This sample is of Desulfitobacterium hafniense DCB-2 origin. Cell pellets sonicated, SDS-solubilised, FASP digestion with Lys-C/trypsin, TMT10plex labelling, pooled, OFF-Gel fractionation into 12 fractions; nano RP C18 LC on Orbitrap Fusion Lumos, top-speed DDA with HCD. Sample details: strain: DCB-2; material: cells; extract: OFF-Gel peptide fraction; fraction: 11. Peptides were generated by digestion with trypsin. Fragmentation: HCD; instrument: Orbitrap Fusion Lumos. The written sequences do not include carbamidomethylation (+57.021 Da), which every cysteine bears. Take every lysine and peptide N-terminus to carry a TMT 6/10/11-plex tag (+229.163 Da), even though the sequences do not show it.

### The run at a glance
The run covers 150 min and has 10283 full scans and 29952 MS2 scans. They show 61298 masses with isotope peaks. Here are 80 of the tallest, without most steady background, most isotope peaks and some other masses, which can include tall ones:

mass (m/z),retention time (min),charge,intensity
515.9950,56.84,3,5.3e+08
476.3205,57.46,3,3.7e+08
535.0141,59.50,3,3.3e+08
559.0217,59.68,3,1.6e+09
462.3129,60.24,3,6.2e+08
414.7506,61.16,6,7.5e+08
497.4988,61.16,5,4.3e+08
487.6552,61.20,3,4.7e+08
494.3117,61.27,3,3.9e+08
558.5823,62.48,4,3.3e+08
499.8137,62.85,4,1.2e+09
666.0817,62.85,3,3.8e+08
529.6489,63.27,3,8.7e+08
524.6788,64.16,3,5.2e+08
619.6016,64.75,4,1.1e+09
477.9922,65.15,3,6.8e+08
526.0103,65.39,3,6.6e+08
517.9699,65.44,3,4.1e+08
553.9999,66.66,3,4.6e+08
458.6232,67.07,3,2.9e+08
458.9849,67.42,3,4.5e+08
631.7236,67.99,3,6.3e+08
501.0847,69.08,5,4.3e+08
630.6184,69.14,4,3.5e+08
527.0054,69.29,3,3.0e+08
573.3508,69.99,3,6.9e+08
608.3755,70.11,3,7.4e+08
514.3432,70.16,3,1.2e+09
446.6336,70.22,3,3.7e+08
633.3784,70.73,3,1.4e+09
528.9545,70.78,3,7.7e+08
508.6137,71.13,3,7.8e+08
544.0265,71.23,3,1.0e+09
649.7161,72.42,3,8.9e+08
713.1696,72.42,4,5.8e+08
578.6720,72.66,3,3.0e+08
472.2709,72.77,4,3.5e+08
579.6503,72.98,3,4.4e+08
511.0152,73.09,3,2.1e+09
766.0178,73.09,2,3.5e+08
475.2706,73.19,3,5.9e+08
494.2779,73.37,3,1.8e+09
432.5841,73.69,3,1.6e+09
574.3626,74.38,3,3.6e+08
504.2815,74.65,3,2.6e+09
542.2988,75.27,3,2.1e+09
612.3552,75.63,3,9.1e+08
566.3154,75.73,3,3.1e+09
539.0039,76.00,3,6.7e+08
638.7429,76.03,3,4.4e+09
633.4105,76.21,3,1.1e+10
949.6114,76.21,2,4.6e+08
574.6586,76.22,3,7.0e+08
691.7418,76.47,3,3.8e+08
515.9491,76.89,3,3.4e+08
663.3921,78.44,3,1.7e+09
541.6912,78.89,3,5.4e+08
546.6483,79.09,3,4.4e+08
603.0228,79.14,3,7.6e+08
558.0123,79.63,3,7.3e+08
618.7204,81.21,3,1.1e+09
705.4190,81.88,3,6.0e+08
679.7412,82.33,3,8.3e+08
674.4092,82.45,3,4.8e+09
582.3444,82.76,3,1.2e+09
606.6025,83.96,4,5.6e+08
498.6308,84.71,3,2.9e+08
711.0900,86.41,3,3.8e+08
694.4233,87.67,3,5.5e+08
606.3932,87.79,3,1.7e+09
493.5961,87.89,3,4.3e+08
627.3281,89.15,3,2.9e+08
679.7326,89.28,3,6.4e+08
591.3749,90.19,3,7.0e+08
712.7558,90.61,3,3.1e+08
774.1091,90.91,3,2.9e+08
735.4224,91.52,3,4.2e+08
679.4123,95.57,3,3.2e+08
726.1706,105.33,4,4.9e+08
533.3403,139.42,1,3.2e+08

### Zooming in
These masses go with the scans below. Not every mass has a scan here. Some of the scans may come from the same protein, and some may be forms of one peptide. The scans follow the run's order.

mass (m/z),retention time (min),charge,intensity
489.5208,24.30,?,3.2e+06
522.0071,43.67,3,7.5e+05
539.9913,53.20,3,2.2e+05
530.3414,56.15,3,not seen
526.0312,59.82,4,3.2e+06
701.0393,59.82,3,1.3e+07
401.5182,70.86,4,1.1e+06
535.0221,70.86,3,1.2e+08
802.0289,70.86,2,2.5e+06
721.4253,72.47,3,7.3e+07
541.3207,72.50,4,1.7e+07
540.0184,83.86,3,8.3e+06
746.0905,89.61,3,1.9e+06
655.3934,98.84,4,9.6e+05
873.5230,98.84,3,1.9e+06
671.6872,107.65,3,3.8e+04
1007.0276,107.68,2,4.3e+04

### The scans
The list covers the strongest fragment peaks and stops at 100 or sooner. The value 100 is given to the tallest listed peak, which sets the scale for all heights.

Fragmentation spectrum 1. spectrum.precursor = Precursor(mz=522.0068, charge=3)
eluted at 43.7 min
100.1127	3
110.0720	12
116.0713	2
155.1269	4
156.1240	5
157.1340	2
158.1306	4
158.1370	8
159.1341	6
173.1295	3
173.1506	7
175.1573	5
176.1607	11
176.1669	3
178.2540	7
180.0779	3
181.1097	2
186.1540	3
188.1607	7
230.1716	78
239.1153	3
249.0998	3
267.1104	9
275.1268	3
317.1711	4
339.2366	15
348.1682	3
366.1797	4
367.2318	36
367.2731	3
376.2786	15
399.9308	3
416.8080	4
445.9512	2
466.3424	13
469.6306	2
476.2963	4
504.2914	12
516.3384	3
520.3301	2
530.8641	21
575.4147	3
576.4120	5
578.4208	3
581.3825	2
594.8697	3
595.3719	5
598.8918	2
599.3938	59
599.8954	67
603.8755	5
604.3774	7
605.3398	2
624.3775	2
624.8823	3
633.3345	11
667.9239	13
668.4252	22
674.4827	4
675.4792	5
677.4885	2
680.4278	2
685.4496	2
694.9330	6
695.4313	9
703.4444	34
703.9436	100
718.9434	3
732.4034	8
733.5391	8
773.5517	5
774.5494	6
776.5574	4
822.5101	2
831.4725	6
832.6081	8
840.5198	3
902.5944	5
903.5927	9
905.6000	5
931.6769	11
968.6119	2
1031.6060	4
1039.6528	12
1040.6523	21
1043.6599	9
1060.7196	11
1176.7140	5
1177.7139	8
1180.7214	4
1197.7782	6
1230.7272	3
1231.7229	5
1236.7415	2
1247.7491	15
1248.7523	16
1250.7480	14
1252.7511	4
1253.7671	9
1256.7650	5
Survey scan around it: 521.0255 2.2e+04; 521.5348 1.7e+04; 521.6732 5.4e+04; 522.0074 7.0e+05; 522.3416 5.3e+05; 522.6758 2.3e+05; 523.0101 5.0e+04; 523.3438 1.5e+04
Best candidate: HHEVVKK 98%
Protein: Methionine--tRNA ligase (metG, B8FY31)
Interpreted peaks:
  110.0720 imm H
  230.1716 whole tag
  317.1711 b3^2
  339.2366 a1
  348.1682 HEV-H2O internal
  366.1797 HEV internal
  367.2318 b1
  367.2731 y2^2
  376.2786 y1
  399.9308 y6^3
  416.8080 y3^2
  466.3424 y4^2
  476.2963 a2
  504.2914 b2
  530.8641 y5^2
  594.8697 b6^2
  595.3719 b6^2+i
  599.3938 y6^2
  599.8954 y6^2+i
  605.3398 a3
  633.3345 b3
  685.4496 EVVK internal
  732.4034 b4
  733.5391 y2
  831.4725 b5
  832.6081 y3
  931.6769 y4
  1060.7196 y5
  1197.7782 y6

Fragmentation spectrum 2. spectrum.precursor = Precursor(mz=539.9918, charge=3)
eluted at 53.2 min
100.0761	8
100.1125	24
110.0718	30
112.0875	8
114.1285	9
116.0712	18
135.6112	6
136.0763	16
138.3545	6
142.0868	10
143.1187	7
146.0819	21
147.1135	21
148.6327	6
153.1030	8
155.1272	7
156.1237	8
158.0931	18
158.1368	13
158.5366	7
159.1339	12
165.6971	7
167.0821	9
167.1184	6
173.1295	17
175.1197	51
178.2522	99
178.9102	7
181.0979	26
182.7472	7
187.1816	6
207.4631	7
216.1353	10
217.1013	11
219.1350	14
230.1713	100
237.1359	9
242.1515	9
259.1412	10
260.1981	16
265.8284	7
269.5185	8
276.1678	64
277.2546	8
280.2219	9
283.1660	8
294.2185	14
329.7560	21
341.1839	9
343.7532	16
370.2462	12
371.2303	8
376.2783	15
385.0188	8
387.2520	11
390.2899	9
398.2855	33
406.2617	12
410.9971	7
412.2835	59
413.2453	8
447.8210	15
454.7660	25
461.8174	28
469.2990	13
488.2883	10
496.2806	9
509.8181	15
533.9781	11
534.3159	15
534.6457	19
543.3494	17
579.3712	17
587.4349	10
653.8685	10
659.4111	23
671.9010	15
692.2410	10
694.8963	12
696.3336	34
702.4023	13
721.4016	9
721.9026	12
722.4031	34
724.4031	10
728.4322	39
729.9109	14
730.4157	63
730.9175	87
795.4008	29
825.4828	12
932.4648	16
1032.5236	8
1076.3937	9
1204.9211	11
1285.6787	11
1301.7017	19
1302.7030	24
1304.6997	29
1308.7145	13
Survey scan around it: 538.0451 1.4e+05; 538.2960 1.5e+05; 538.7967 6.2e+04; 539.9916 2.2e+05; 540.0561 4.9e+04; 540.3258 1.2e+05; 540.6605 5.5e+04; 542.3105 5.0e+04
Best candidate: KVHVYAGETR 99%
Protein: Methylthioribose-1-phosphate isomerase (mtnA, B8FRM1)
Interpreted peaks:
  110.0718 imm H
  112.0875 imm R-NH3
  136.0763 imm Y
  158.0931 y1-NH3
  175.1197 y1
  230.1713 whole tag
  259.1412 y2-NH3
  276.1678 y2
  294.2185 b1^2
  343.7532 b2^2
  412.2835 b3^2
  461.8174 b4^2
  534.3159 prec-NH3^3
  534.6457 prec-NH3^3+i
  543.3494 b5^2
  587.4349 b1
  671.9010 b8^2
  696.3336 y6
  795.4008 y7
  932.4648 y8

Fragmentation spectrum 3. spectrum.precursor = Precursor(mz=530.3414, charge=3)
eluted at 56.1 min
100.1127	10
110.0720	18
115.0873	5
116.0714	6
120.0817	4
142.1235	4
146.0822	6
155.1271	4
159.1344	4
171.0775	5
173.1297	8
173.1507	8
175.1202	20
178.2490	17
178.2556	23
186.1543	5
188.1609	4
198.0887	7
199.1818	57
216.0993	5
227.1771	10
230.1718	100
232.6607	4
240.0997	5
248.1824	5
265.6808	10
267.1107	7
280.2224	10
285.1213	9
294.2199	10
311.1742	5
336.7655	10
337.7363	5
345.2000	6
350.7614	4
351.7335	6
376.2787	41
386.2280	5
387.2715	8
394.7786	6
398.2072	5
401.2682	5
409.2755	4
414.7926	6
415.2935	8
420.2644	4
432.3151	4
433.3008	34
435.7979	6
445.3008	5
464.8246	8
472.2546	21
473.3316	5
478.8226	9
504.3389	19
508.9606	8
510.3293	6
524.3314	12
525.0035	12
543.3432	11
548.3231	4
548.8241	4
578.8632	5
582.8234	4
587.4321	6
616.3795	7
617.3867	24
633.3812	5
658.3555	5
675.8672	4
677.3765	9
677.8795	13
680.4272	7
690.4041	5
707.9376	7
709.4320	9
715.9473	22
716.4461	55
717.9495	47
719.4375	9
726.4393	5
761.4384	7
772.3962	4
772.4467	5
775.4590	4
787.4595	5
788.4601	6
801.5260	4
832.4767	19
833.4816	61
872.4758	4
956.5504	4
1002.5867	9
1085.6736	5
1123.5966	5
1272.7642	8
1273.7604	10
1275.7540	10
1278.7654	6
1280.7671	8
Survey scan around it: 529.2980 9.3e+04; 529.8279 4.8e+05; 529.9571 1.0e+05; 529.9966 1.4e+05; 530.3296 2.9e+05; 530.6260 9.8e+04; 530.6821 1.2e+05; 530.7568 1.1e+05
Best candidate: KIQQQ[Deamidated]AGK 99%
Protein: CoA-substrate-specific enzyme activase (Dhaf_3911, B8FSD8)
Interpreted peaks:
  230.1718 whole tag
  294.2199 b1^2
  350.7614 b2^2
  376.2787 y1
  414.7926 b3^2
  433.3008 y2
  478.8226 b4^2
  504.3389 y3
  543.3432 b5^2
  578.8632 b6^2
  587.4321 b1
  633.3812 y4
  761.4384 y5
  872.4758 y6-NH3
  1002.5867 y7
  1085.6736 b5

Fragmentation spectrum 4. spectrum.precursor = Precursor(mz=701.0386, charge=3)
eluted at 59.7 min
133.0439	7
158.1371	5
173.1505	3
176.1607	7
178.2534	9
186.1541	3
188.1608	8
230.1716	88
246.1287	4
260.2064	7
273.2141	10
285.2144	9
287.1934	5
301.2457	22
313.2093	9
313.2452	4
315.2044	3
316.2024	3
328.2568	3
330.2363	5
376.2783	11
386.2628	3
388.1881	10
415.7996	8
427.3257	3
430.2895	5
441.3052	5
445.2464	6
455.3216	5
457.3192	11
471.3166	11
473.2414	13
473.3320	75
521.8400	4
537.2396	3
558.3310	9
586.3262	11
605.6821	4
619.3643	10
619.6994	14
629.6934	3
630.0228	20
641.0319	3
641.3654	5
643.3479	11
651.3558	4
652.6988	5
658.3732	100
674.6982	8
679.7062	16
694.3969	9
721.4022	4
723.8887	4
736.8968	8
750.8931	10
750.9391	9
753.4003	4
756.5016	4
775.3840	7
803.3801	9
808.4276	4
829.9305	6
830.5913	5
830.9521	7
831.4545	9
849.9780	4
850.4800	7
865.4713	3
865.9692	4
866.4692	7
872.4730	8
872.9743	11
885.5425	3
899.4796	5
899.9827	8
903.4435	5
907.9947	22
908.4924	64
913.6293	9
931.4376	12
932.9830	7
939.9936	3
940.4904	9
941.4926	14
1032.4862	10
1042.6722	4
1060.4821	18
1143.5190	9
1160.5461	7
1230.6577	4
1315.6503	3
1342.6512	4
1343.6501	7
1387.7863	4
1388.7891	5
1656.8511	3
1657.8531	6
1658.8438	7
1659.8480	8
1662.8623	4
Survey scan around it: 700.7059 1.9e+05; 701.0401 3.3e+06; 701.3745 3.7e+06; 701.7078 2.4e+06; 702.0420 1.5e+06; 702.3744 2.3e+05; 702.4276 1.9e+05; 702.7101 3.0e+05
Best candidate: M[Oxidation]CLGCQEM[Oxidation]KPK 90%
Protein: YlxR domain-containing protein (Dhaf_3678, B8FR08)
Interpreted peaks:
  133.0439 imm C(cam)
  230.1716 whole tag
  376.2783 y1
  415.7996 y3^2
  455.3216 y2-H2O
  473.2414 b2-CH4SO
  473.3320 y2
  537.2396 b2
  586.3262 b3-CH4SO
  643.3479 b4-CH4SO
  679.7062 prec-CH4SO^3
  803.3801 b5-CH4SO
  830.5913 y3
  913.6293 y4-CH4SO
  931.4376 b6-CH4SO
  1042.6722 y5-CH4SO
  1060.4821 b7-CH4SO
  1387.7863 y8-CH4SO
  1388.7891 y8-CH4SO+i

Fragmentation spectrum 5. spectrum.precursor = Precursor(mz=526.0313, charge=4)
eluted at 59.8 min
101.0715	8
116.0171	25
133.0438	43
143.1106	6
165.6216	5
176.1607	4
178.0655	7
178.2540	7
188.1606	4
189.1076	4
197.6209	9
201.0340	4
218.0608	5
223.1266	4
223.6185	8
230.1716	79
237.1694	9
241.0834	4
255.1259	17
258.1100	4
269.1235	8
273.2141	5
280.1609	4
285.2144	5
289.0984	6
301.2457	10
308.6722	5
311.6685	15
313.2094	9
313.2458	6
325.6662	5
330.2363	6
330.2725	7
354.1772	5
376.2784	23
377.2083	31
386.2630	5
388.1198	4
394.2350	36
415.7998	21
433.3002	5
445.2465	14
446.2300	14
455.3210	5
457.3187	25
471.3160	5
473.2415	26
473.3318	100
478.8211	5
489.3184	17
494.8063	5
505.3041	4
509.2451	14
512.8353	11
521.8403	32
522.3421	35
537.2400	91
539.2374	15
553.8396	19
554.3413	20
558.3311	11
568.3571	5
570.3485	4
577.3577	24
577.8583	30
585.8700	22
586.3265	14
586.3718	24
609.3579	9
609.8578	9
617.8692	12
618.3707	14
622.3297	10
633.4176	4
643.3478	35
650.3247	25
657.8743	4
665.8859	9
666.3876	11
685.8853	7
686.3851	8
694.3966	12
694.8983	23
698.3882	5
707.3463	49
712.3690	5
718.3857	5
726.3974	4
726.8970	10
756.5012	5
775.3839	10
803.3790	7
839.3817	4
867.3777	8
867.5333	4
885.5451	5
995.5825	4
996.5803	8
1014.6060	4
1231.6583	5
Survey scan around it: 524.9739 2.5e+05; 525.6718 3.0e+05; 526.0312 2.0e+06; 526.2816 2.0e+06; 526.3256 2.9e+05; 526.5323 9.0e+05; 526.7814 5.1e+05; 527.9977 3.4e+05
Same neutral mass as scan 4, in a different charge state and at about the same time. Shared peaks include that scan's b2, y1, y2 and y3^2.
Best candidate: M[Oxidation]CLGCQEM[Oxidation]KPK 99%
Protein: YlxR domain-containing protein (Dhaf_3678, B8FR08)
Interpreted peaks:
  101.0715 imm Q
  133.0438 imm C(cam)
  230.1716 whole tag
  237.1694 y2^2
  376.2784 y1
  377.2083 b1
  415.7998 y3^2
  455.3210 y2-H2O
  457.3187 y4-CH4SO^2
  473.2415 b2-CH4SO
  473.3318 y2
  489.3184 y4^2
  509.2451 a2
  521.8403 y5-CH4SO^2
  522.3421 y5-CH4SO^2+i
  537.2400 b2
  553.8396 y5^2
  554.3413 y5^2+i
  585.8700 y6-CH4SO^2
  586.3265 b3-CH4SO
  586.3718 y6-CH4SO^2+i
  609.3579 y6-NH3^2
  609.8578 y6-NH3^2+i
  617.8692 y6^2
  618.3707 y6^2+i
  622.3297 a3
  643.3478 b4-CH4SO
  650.3247 b3
  694.3966 y8-CH4SO^2
  707.3463 b4
  726.3974 y8^2
  803.3790 b5-CH4SO
  839.3817 a5
  867.3777 b5

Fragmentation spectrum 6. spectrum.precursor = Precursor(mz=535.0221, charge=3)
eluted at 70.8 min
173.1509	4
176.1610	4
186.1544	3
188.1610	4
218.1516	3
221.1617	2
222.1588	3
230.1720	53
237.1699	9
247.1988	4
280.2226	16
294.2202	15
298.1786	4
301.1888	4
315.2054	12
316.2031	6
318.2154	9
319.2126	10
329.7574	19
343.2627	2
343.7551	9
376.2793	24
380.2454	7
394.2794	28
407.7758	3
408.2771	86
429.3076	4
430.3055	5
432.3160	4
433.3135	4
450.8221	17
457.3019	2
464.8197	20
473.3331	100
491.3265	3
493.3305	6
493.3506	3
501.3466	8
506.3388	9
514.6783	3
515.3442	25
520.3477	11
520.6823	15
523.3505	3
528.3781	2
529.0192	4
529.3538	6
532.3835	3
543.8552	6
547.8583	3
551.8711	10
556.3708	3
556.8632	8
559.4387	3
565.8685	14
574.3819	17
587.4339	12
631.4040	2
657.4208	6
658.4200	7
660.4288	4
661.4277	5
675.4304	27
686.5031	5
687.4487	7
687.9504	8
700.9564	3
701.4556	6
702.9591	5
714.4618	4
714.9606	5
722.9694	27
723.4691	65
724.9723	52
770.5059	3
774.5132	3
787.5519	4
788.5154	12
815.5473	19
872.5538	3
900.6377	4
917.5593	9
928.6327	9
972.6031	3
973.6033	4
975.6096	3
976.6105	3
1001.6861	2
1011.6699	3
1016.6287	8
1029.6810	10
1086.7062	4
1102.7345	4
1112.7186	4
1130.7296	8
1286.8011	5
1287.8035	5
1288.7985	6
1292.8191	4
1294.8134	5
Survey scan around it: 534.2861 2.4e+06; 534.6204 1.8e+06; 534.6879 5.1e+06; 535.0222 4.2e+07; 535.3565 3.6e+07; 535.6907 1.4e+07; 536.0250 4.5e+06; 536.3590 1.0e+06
Best candidate: KVEITTPK 99%
Protein: CheC, inhibitor of MCP methylation / FliN fusion protein (Dhaf_4142, B8FTQ8)
Interpreted peaks:
  230.1720 whole tag
  237.1699 y2^2
  294.2202 b1^2
  343.7551 b2^2
  376.2793 y1
  408.2771 b3^2
  464.8197 b4^2
  473.3331 y2
  506.3388 b5-H2O^2
  515.3442 b5^2
  529.0192 prec-H2O^3
  529.3538 prec-H2O^3+i
  556.3708 y3-H2O
  556.8632 b6-H2O^2
  559.4387 a1
  565.8685 b6^2
  574.3819 y3
  587.4339 b1
  657.4208 y4-H2O
  675.4304 y4
  686.5031 b2
  770.5059 y5-H2O
  787.5519 a3
  788.5154 y5
  815.5473 b3
  900.6377 a4
  917.5593 y6
  928.6327 b4
  1001.6861 a5
  1011.6699 b5-H2O
  1016.6287 y7
  1029.6810 b5
  1102.7345 a6
  1112.7186 b6-H2O
  1130.7296 b6

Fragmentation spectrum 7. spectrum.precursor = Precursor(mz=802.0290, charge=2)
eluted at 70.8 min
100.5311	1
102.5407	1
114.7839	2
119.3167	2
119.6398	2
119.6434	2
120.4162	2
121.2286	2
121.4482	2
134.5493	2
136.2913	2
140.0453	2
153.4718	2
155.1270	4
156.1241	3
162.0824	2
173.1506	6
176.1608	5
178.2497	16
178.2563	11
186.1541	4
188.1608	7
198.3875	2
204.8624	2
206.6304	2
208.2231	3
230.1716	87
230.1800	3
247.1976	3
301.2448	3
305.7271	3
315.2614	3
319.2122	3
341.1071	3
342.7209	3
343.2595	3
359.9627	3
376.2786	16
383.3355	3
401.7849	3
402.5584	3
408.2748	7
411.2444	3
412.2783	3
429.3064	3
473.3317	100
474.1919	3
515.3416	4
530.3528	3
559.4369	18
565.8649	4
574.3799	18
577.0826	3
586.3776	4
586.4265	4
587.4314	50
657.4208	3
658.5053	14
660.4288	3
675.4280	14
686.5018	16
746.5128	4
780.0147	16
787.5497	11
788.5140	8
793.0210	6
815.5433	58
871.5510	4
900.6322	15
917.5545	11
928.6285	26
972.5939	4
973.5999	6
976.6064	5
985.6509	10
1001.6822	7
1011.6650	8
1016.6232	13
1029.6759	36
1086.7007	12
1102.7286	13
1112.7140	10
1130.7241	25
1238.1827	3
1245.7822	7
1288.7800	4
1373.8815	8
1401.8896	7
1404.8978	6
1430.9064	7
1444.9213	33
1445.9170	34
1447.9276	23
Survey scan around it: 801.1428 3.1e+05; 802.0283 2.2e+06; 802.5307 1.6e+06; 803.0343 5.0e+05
Same neutral mass as scan 6, in a different charge state and at about the same time. Shared peaks include scan 6's b6^2, y1, y2, y3, y4, y5, y6 and y7.
Best candidate: KVEITTPK 99%
Protein: CheC, inhibitor of MCP methylation / FliN fusion protein (Dhaf_4142, B8FTQ8)
Interpreted peaks:
  230.1716 whole tag
  376.2786 y1
  473.3317 y2
  515.3416 b5^2
  559.4369 a1
  565.8649 b6^2
  574.3799 y3
  587.4314 b1
  657.4208 y4-H2O
  658.5053 a2
  675.4280 y4
  686.5018 b2
  787.5497 a3
  788.5140 y5
  793.0210 prec-H2O^2
  815.5433 b3
  900.6322 a4
  917.5545 y6
  928.6285 b4
  1001.6822 a5
  1011.6650 b5-H2O
  1016.6232 y7
  1029.6759 b5
  1102.7286 a6
  1112.7140 b6-H2O
  1130.7241 b6

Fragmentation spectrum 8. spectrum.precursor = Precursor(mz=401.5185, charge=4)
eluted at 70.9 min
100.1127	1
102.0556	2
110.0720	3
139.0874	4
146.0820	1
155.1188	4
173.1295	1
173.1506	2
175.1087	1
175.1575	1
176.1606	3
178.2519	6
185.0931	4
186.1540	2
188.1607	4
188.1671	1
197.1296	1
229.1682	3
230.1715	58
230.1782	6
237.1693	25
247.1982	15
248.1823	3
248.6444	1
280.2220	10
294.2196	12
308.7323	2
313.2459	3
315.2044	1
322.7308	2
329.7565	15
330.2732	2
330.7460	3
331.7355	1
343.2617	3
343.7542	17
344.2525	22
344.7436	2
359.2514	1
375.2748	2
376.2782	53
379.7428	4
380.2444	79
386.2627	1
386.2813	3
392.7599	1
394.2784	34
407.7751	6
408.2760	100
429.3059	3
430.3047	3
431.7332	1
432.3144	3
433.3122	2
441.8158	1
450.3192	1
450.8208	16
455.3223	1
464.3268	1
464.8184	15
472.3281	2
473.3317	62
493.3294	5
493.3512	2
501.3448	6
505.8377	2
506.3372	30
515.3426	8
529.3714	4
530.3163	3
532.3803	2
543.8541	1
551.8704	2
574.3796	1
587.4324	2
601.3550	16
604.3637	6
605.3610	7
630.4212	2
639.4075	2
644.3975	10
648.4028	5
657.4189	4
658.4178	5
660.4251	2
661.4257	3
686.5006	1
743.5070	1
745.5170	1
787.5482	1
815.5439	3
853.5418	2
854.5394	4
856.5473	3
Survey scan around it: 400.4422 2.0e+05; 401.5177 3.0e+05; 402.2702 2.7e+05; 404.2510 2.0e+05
Same neutral mass as scan 6, in a different charge state and at about the same time. Recurring here: that scan's b3, b3^2, b4^2, b5^2, y1, y2, y2^2 and y3.
Best candidate: KVEITTPK 98%
Protein: CheC, inhibitor of MCP methylation / FliN fusion protein (Dhaf_4142, B8FTQ8)
Interpreted peaks:
  102.0556 imm E
  230.1715 whole tag
  237.1693 y2^2
  294.2196 b1^2
  343.7542 b2^2
  359.2514 y1-NH3
  376.2782 y1
  408.2760 b3^2
  455.3223 y2-H2O
  464.8184 b4^2
  473.3317 y2
  506.3372 b5-H2O^2
  515.3426 b5^2
  574.3796 y3
  587.4324 b1
  657.4189 y4-H2O
  686.5006 b2
  787.5482 a3
  815.5439 b3

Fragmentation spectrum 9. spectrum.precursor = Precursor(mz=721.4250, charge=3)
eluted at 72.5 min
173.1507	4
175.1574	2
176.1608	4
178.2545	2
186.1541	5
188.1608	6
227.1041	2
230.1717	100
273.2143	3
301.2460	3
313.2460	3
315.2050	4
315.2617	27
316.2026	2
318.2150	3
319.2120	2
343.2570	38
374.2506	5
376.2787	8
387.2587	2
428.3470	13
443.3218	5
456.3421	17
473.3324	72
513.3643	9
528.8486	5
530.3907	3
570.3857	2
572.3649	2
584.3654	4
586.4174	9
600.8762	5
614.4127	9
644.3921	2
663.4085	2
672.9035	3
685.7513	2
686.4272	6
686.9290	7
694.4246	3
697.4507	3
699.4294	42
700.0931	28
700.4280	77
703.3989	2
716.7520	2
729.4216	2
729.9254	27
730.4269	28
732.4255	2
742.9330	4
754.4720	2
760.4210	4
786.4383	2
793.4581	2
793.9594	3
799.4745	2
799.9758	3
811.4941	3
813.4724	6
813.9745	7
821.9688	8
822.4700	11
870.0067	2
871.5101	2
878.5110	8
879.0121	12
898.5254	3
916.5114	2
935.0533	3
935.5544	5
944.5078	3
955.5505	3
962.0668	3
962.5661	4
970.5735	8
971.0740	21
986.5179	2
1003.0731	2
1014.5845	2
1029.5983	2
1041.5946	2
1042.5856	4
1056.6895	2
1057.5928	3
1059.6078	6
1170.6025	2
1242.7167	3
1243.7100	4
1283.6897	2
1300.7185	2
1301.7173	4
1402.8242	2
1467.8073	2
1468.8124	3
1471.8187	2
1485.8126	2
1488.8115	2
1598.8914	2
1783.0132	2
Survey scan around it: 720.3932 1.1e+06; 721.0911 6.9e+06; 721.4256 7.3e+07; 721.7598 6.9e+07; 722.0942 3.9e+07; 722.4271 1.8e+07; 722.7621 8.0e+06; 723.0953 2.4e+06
Best candidate: LLGTM[Oxidation]GGSGSKPEPK 99%
Protein: CheC, inhibitor of MCP methylation / FliN fusion protein (Dhaf_4142, B8FTQ8)
Interpreted peaks:
  230.1717 whole tag
  315.2617 a1
  343.2570 b1
  376.2787 y1
  428.3470 a2
  456.3421 b2
  473.3324 y2
  513.3643 b3
  528.8486 y5^2
  572.3649 y6^2
  584.3654 y3-H2O
  586.4174 a4
  600.8762 y7^2
  614.4127 b4
  644.3921 y8^2
  672.9035 y9^2
  697.4507 b5-CH4SO
  699.4294 y4
  700.0931 prec-CH4SO^3
  732.4255 b11^2
  754.4720 b6-CH4SO
  811.4941 b7-CH4SO
  898.5254 b8-CH4SO
  944.5078 b8-H2O
  955.5505 b9-CH4SO
  1042.5856 b10-CH4SO
  1056.6895 y5

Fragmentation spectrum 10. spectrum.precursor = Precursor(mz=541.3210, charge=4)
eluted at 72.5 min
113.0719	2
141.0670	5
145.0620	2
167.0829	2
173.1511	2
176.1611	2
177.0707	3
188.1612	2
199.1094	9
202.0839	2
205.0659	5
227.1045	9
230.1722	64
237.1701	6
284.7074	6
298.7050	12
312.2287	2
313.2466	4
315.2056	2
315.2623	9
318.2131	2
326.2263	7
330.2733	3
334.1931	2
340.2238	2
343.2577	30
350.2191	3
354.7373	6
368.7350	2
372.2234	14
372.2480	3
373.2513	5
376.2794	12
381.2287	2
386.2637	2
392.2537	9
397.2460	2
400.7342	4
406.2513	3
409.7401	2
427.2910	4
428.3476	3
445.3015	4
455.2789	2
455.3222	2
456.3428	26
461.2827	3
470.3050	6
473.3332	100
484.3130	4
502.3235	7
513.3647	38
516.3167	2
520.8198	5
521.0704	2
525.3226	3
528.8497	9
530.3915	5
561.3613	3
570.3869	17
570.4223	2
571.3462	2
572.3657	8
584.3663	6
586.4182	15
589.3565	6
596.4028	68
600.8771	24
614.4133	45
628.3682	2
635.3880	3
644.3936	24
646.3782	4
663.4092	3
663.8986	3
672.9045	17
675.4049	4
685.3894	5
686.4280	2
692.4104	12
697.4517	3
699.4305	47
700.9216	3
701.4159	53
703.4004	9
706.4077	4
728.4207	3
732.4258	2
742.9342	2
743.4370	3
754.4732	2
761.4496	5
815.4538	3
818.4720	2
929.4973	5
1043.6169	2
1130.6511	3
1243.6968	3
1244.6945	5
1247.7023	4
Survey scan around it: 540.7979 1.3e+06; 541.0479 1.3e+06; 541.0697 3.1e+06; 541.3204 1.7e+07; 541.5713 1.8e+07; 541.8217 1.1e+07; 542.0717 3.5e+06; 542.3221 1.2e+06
Same neutral mass as scan 9, at another charge and at about the same time. Shared peaks include that scan's y1, y2, y4, y5^2, y6^2, y7^2, y8^2 and y9^2.
Best candidate: LLGTM[Oxidation]GGSGSKPEPK 99%
Protein: CheC, inhibitor of MCP methylation / FliN fusion protein (Dhaf_4142, B8FTQ8)
Interpreted peaks:
  145.0620 GS internal
  177.0707 M[Oxidation]G-CO internal
  199.1094 PE-CO internal
  202.0839 GGS internal
  205.0659 M[Oxidation]G internal
  227.1045 PE internal
  230.1722 whole tag
  237.1701 y2^2
  315.2623 a1
  343.2577 b1
  350.2191 y4^2
  376.2794 y1
  427.2910 SK-H2O internal
  428.3476 a2
  445.3015 SK internal
  455.3222 y2-H2O
  456.3428 b2
  473.3332 y2
  484.3130 GSK-H2O internal
  502.3235 GSK internal
  513.3647 b3
  525.3226 prec-CH4SO^4
  528.8497 y5^2
  572.3657 y6^2
  584.3663 y3-H2O
  586.4182 a4
  589.3565 SGSK internal
  596.4028 b4-H2O
  600.8771 y7^2
  614.4133 b4
  635.3880 y8-H2O^2
  644.3936 y8^2
  663.8986 y9-H2O^2
  672.9045 y9^2
  692.4104 y10-H2O^2
  697.4517 b5-CH4SO
  699.4305 y4
  701.4159 y10^2
  732.4258 b11^2
  743.4370 b5-H2O
  754.4732 b6-CH4SO
  761.4496 b5
  818.4720 b6

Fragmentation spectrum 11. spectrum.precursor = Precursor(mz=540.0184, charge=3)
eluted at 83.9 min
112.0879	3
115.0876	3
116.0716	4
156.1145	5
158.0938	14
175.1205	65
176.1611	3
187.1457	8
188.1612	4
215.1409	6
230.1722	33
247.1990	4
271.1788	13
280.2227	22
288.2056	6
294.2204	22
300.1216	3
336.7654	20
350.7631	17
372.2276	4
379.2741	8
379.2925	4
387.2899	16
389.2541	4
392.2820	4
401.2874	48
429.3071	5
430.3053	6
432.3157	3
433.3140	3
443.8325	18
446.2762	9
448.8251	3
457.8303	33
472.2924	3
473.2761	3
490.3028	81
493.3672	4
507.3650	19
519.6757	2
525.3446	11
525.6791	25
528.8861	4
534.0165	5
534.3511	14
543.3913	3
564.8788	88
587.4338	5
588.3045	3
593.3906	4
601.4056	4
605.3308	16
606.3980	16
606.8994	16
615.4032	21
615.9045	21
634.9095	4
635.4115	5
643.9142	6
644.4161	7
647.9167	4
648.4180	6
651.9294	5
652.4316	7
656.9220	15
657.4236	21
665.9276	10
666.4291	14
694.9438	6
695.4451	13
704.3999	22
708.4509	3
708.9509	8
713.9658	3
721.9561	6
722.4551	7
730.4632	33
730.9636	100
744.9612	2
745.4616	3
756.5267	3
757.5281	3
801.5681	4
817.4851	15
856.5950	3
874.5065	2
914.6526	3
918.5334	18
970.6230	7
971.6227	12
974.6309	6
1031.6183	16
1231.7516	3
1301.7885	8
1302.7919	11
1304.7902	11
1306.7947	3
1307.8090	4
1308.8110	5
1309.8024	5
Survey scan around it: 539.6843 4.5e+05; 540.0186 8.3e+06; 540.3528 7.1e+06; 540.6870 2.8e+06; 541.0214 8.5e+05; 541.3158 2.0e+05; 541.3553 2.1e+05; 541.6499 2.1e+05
Best candidate: KLTIVDTTLR 99%
Protein: Homocitrate synthase (Dhaf_1522, B8FP49)
Interpreted peaks:
  112.0879 imm R-NH3
  158.0938 y1-NH3
  175.1205 y1
  187.1457 LT-CO internal
  215.1409 LT internal
  230.1722 whole tag
  271.1788 y2-NH3
  288.2056 y2
  294.2204 b1^2
  350.7631 b2^2
  372.2276 y3-NH3
  389.2541 y3
  392.2820 b3-H2O^2
  401.2874 b3^2
  448.8251 b4-H2O^2
  457.8303 b4^2
  472.2924 y4-H2O
  473.2761 y4-NH3
  490.3028 y4
  507.3650 b5^2
  534.0165 prec-H2O^3
  564.8788 b6^2
  587.4338 b1
  588.3045 y5-NH3
  605.3308 y5
  606.3980 b7-H2O^2
  606.8994 b7-H2O^2+i
  615.4032 b7^2
  615.9045 b7^2+i
  656.9220 b8-H2O^2
  657.4236 b8-H2O^2+i
  665.9276 b8^2
  666.4291 b8^2+i
  704.3999 y6
  801.5681 b3
  817.4851 y7
  914.6526 b4
  918.5334 y8
  1031.6183 y9

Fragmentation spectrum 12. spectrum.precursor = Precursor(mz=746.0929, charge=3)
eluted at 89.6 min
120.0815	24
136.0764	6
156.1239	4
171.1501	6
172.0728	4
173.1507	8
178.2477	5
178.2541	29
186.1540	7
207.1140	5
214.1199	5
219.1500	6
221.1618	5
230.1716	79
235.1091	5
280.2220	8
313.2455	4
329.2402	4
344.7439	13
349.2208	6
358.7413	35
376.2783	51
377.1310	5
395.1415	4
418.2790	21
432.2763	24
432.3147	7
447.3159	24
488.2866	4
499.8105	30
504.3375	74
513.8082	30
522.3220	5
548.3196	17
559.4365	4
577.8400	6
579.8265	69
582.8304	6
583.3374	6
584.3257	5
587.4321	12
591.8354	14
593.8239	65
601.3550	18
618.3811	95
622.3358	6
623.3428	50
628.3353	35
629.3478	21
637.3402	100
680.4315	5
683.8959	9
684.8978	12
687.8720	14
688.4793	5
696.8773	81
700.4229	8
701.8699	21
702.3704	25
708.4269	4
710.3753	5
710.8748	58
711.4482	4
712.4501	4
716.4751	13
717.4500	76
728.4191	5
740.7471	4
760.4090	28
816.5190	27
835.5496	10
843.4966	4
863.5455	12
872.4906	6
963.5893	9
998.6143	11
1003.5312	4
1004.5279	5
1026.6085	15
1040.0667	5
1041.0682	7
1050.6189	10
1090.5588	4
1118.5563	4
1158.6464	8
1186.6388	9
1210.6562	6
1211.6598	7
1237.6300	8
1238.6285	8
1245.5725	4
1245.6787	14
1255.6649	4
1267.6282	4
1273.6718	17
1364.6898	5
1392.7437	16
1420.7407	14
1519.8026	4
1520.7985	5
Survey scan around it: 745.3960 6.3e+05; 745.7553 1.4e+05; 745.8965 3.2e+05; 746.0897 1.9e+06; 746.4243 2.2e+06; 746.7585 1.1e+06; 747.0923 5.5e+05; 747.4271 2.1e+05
Best candidate: KEFYCSFVVNGAK 99%
Protein: Succinate--CoA ligase (ADP-forming) (Dhaf_3089, B8G051)
Interpreted peaks:
  120.0815 imm F
  136.0764 imm Y
  172.0728 NG internal
  207.1140 SF-CO internal
  214.1199 VN internal
  230.1716 whole tag
  235.1091 SF internal
  358.7413 b2^2
  376.2783 y1
  377.1310 CSF-H2O internal
  395.1415 CSF internal
  432.2763 b3^2
  447.3159 y2
  504.3375 y3
  513.8082 b4^2
  559.4365 a1
  587.4321 b1
  593.8239 b5^2
  601.3550 y4-NH3
  618.3811 y4
  628.3353 b6-H2O^2
  637.3402 b6^2
  688.4793 a2
  700.4229 y5-NH3
  701.8699 b7-H2O^2
  702.3704 b7-H2O^2+i
  710.8748 b7^2
  716.4751 b2
  717.4500 y5
  760.4090 b8^2
  816.5190 y6
  835.5496 a3
  863.5455 b3
  963.5893 y7
  998.6143 a4
  1026.6085 b4
  1050.6189 y8
  1158.6464 a5
  1186.6388 b5
  1210.6562 y9
  1211.6598 y9+i
  1245.6787 a6
  1255.6649 b6-H2O
  1273.6718 b6
  1392.7437 a7
  1420.7407 b7
  1519.8026 b8
  1520.7985 y11

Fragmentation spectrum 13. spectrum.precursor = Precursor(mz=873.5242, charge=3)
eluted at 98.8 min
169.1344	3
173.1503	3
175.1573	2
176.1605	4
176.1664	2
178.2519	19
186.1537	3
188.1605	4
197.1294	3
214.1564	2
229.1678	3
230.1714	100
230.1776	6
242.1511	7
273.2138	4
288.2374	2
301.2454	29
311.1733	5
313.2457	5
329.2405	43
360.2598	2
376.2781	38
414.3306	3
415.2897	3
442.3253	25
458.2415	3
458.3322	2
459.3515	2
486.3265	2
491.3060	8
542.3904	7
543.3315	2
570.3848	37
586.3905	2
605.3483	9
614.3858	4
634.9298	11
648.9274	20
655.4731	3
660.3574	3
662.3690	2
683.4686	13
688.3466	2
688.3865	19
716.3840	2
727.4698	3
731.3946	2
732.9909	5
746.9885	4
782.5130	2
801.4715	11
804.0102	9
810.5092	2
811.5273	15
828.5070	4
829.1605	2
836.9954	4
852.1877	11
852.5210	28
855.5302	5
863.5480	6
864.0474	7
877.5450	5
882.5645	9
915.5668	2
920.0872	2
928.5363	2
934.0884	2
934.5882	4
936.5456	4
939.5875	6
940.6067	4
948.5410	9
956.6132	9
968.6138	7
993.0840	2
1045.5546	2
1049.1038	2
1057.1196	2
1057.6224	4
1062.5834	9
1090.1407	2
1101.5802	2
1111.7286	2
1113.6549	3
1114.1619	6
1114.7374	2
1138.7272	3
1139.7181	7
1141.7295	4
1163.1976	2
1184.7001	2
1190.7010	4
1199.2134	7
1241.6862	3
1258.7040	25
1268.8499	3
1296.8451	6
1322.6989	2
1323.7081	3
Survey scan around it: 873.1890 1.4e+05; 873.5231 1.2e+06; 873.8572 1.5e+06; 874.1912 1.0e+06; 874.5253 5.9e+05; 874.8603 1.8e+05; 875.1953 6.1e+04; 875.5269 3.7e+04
Best candidate: VIQIQAGKPVNFLM[Oxidation]NDK 99%
Protein: CoA-substrate-specific enzyme activase (Dhaf_3911, B8FSD8)
Interpreted peaks:
  230.1714 whole tag
  301.2454 a1
  311.1733 PVN internal
  329.2405 b1
  376.2781 y1
  414.3306 a2
  442.3253 b2
  458.2415 PVNF internal
  486.3265 AGK internal
  491.3060 y2
  542.3904 a3
  570.3848 b3
  605.3483 y3
  614.3858 QAGK internal
  648.9274 b8^2
  655.4731 a4
  683.4686 b4
  688.3865 y4-CH4SO
  746.9885 b10^2
  801.4715 y5-CH4SO
  804.0102 b11^2
  811.5273 b5
  852.1877 prec-CH4SO^3
  852.5210 prec-CH4SO^3+i
  877.5450 b12^2
  882.5645 b6
  934.0884 b13^2
  934.5882 b13^2+i
  939.5875 b7
  948.5410 y6-CH4SO
  1062.5834 y7-CH4SO
  1258.7040 y9-CH4SO
  1268.8499 a8
  1296.8451 b8
  1322.6989 y9
  1323.7081 y9+i

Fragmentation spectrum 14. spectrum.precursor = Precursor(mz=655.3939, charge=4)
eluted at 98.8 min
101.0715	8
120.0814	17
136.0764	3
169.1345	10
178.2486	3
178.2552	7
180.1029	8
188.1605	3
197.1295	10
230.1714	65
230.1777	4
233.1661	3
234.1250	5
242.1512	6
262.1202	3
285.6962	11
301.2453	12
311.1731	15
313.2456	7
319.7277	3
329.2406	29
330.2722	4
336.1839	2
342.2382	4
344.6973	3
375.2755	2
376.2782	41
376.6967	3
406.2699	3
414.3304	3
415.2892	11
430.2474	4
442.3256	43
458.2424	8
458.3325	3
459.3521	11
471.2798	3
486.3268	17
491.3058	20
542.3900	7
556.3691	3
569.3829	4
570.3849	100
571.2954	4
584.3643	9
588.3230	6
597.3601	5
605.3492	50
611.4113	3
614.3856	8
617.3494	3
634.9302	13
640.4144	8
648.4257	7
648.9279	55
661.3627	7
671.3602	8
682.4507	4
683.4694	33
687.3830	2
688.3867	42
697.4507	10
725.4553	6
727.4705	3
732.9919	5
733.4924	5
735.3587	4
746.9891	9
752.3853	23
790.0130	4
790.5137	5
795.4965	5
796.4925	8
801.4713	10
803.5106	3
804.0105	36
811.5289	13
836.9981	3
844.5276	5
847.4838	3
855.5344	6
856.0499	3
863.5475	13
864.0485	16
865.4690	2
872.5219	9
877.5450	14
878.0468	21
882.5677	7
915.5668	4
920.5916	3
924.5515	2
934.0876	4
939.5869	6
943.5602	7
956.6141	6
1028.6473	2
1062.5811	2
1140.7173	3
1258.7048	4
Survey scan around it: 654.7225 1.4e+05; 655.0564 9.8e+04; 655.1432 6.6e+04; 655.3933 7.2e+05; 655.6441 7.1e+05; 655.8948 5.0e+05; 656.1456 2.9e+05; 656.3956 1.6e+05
Same neutral mass as scan 13, at another charge and at about the same time. Recurring here: that scan's b8^2, b10^2, b11^2, b12^2, b13^2, y1, y2 and y3.
Best candidate: VIQIQAGKPVNFLM[Oxidation]NDK 99%
Protein: CoA-substrate-specific enzyme activase (Dhaf_3911, B8FSD8)
Interpreted peaks:
  101.0715 imm Q
  120.0814 imm F
  169.1345 PV-CO internal
  197.1295 PV internal
  230.1714 whole tag
  234.1250 NF-CO internal
  242.1512 IQ internal
  262.1202 NF internal
  301.2453 a1
  311.1731 PVN internal
  329.2406 b1
  344.6973 y4-CH4SO^2
  376.2782 y1
  376.6967 y4^2
  414.3304 a2
  415.2892 GK internal
  442.3256 b2
  458.2424 PVNF internal
  486.3268 AGK internal
  491.3058 y2
  542.3900 a3
  570.3849 b3
  588.3230 y3-NH3
  605.3492 y3
  611.4113 GKPV internal
  614.3856 QAGK internal
  640.4144 b8-NH3^2
  648.9279 b8^2
  683.4694 b4
  688.3867 y4-CH4SO
  697.4507 b9^2
  735.3587 y4-NH3
  746.9891 b10^2
  752.3853 y4
  795.4965 b11-NH3^2
  801.4713 y5-CH4SO
  804.0105 b11^2
  811.5289 b5
  865.4690 y5
  877.5450 b12^2
  878.0468 b12^2+i
  882.5677 b6
  934.0876 b13^2
  939.5869 b7
  1062.5811 y7-CH4SO
  1258.7048 y9-CH4SO

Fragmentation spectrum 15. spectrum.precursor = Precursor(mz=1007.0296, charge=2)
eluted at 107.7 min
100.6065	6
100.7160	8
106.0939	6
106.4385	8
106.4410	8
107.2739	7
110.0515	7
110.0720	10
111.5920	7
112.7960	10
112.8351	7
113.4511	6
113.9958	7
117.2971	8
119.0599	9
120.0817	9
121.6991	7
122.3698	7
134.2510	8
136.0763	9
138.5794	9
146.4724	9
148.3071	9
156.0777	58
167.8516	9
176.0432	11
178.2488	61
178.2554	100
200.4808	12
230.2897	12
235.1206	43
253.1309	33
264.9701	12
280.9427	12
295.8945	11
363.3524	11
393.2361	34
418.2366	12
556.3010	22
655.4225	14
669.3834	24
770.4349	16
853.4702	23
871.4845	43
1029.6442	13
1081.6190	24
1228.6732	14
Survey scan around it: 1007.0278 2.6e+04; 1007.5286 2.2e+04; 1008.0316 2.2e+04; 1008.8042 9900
Best candidate: YYITTPIFYPNASPH 99%
Protein: Methionine--tRNA ligase (metG, B8FY31)
Interpreted peaks:
  110.0720 imm H
  120.0817 imm F
  136.0763 imm Y
  156.0777 y1
  235.1206 y2-H2O
  253.1309 y2
  393.2361 b1
  556.3010 b2
  669.3834 b3
  770.4349 b4
  853.4702 b5-H2O
  871.4845 b5
  1081.6190 b7

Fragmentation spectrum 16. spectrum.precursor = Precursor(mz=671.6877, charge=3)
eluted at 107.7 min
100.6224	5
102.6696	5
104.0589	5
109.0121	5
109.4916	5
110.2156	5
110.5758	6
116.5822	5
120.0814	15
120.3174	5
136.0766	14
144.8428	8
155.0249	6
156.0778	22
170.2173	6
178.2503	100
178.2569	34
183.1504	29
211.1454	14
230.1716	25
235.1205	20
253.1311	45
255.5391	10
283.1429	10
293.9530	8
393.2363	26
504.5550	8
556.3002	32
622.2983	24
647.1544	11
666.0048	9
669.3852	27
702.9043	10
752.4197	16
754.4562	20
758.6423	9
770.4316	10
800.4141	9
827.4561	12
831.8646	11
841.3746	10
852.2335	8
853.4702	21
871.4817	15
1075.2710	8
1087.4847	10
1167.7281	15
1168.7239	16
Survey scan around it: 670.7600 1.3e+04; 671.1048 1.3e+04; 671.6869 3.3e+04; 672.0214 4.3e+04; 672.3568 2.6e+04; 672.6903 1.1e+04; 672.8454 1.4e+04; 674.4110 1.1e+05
Same neutral mass as scan 15, at another charge and at about the same time. Shared peaks include that scan's b1, b2, b3, b4, b5, y1 and y2.
Best candidate: YYITTPIFYPNASPH 99%
Protein: Methionine--tRNA ligase (metG, B8FY31)
Interpreted peaks:
  120.0814 imm F
  136.0766 imm Y
  156.0778 y1
  230.1716 whole tag
  235.1205 y2-H2O
  253.1311 y2
  283.1429 PNA internal
  393.2363 b1
  556.3002 b2
  622.2983 y6
  666.0048 prec-NH3^3
  669.3852 b3
  752.4197 b4-H2O
  770.4316 b4
  853.4702 b5-H2O
  871.4817 b5

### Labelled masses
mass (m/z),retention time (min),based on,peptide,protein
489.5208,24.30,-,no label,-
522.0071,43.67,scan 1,HHEVVKK,metG
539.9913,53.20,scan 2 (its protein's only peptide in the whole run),KVHVYAGETR,mtnA (rests on one peptide)
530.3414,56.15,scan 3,KIQQQ[Deamidated]AGK,CoA-substrate-specific enzyme activase (B8FSD8)
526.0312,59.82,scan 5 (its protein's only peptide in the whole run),M[Oxidation]CLGCQEM[Oxidation]KPK,YlxR domain-containing protein (B8FR08) (rests on one peptide)
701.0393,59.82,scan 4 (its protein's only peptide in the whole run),M[Oxidation]CLGCQEM[Oxidation]KPK,YlxR domain-containing protein (B8FR08) (rests on one peptide)
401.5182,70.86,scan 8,KVEITTPK,"CheC, inhibitor of MCP methylation / FliN fusion protein (B8FTQ8)"
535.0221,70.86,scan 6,KVEITTPK,"CheC, inhibitor of MCP methylation / FliN fusion protein (B8FTQ8)"
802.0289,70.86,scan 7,KVEITTPK,"CheC, inhibitor of MCP methylation / FliN fusion protein (B8FTQ8)"
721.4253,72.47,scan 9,LLGTM[Oxidation]GGSGSKPEPK,"CheC, inhibitor of MCP methylation / FliN fusion protein (B8FTQ8)"
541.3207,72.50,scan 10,LLGTM[Oxidation]GGSGSKPEPK,"CheC, inhibitor of MCP methylation / FliN fusion protein (B8FTQ8)"
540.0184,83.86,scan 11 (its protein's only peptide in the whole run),KLTIVDTTLR,Homocitrate synthase (B8FP49) (rests on one peptide)
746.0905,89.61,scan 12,KEFYCSFVVNGAK,Succinate--CoA ligase (ADP-forming) (B8G051)
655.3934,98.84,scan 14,VIQIQAGKPVNFLM[Oxidation]NDK,CoA-substrate-specific enzyme activase (B8FSD8)
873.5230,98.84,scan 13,VIQIQAGKPVNFLM[Oxidation]NDK,CoA-substrate-specific enzyme activase (B8FSD8)
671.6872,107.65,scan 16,YYITTPIFYPNASPH,metG
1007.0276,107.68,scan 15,YYITTPIFYPNASPH,metG

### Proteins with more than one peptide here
- Scans 1, 15 and 16: 2 peptides of Methionine--tRNA ligase (metG, B8FY31). These scans cover residues 3-17 and 98-104 of its 647 residues.
- Scans 3, 13 and 14: 2 peptides of CoA-substrate-specific enzyme activase (Dhaf_3911, B8FSD8). These scans cover residues 108-124 and 195-202 of its 264 residues.
- Scans 6, 7, 8, 9 and 10: 2 peptides of CheC, inhibitor of MCP methylation / FliN fusion protein (Dhaf_4142, B8FTQ8). These scans cover residues 63-70 and 224-238 of its 417 residues.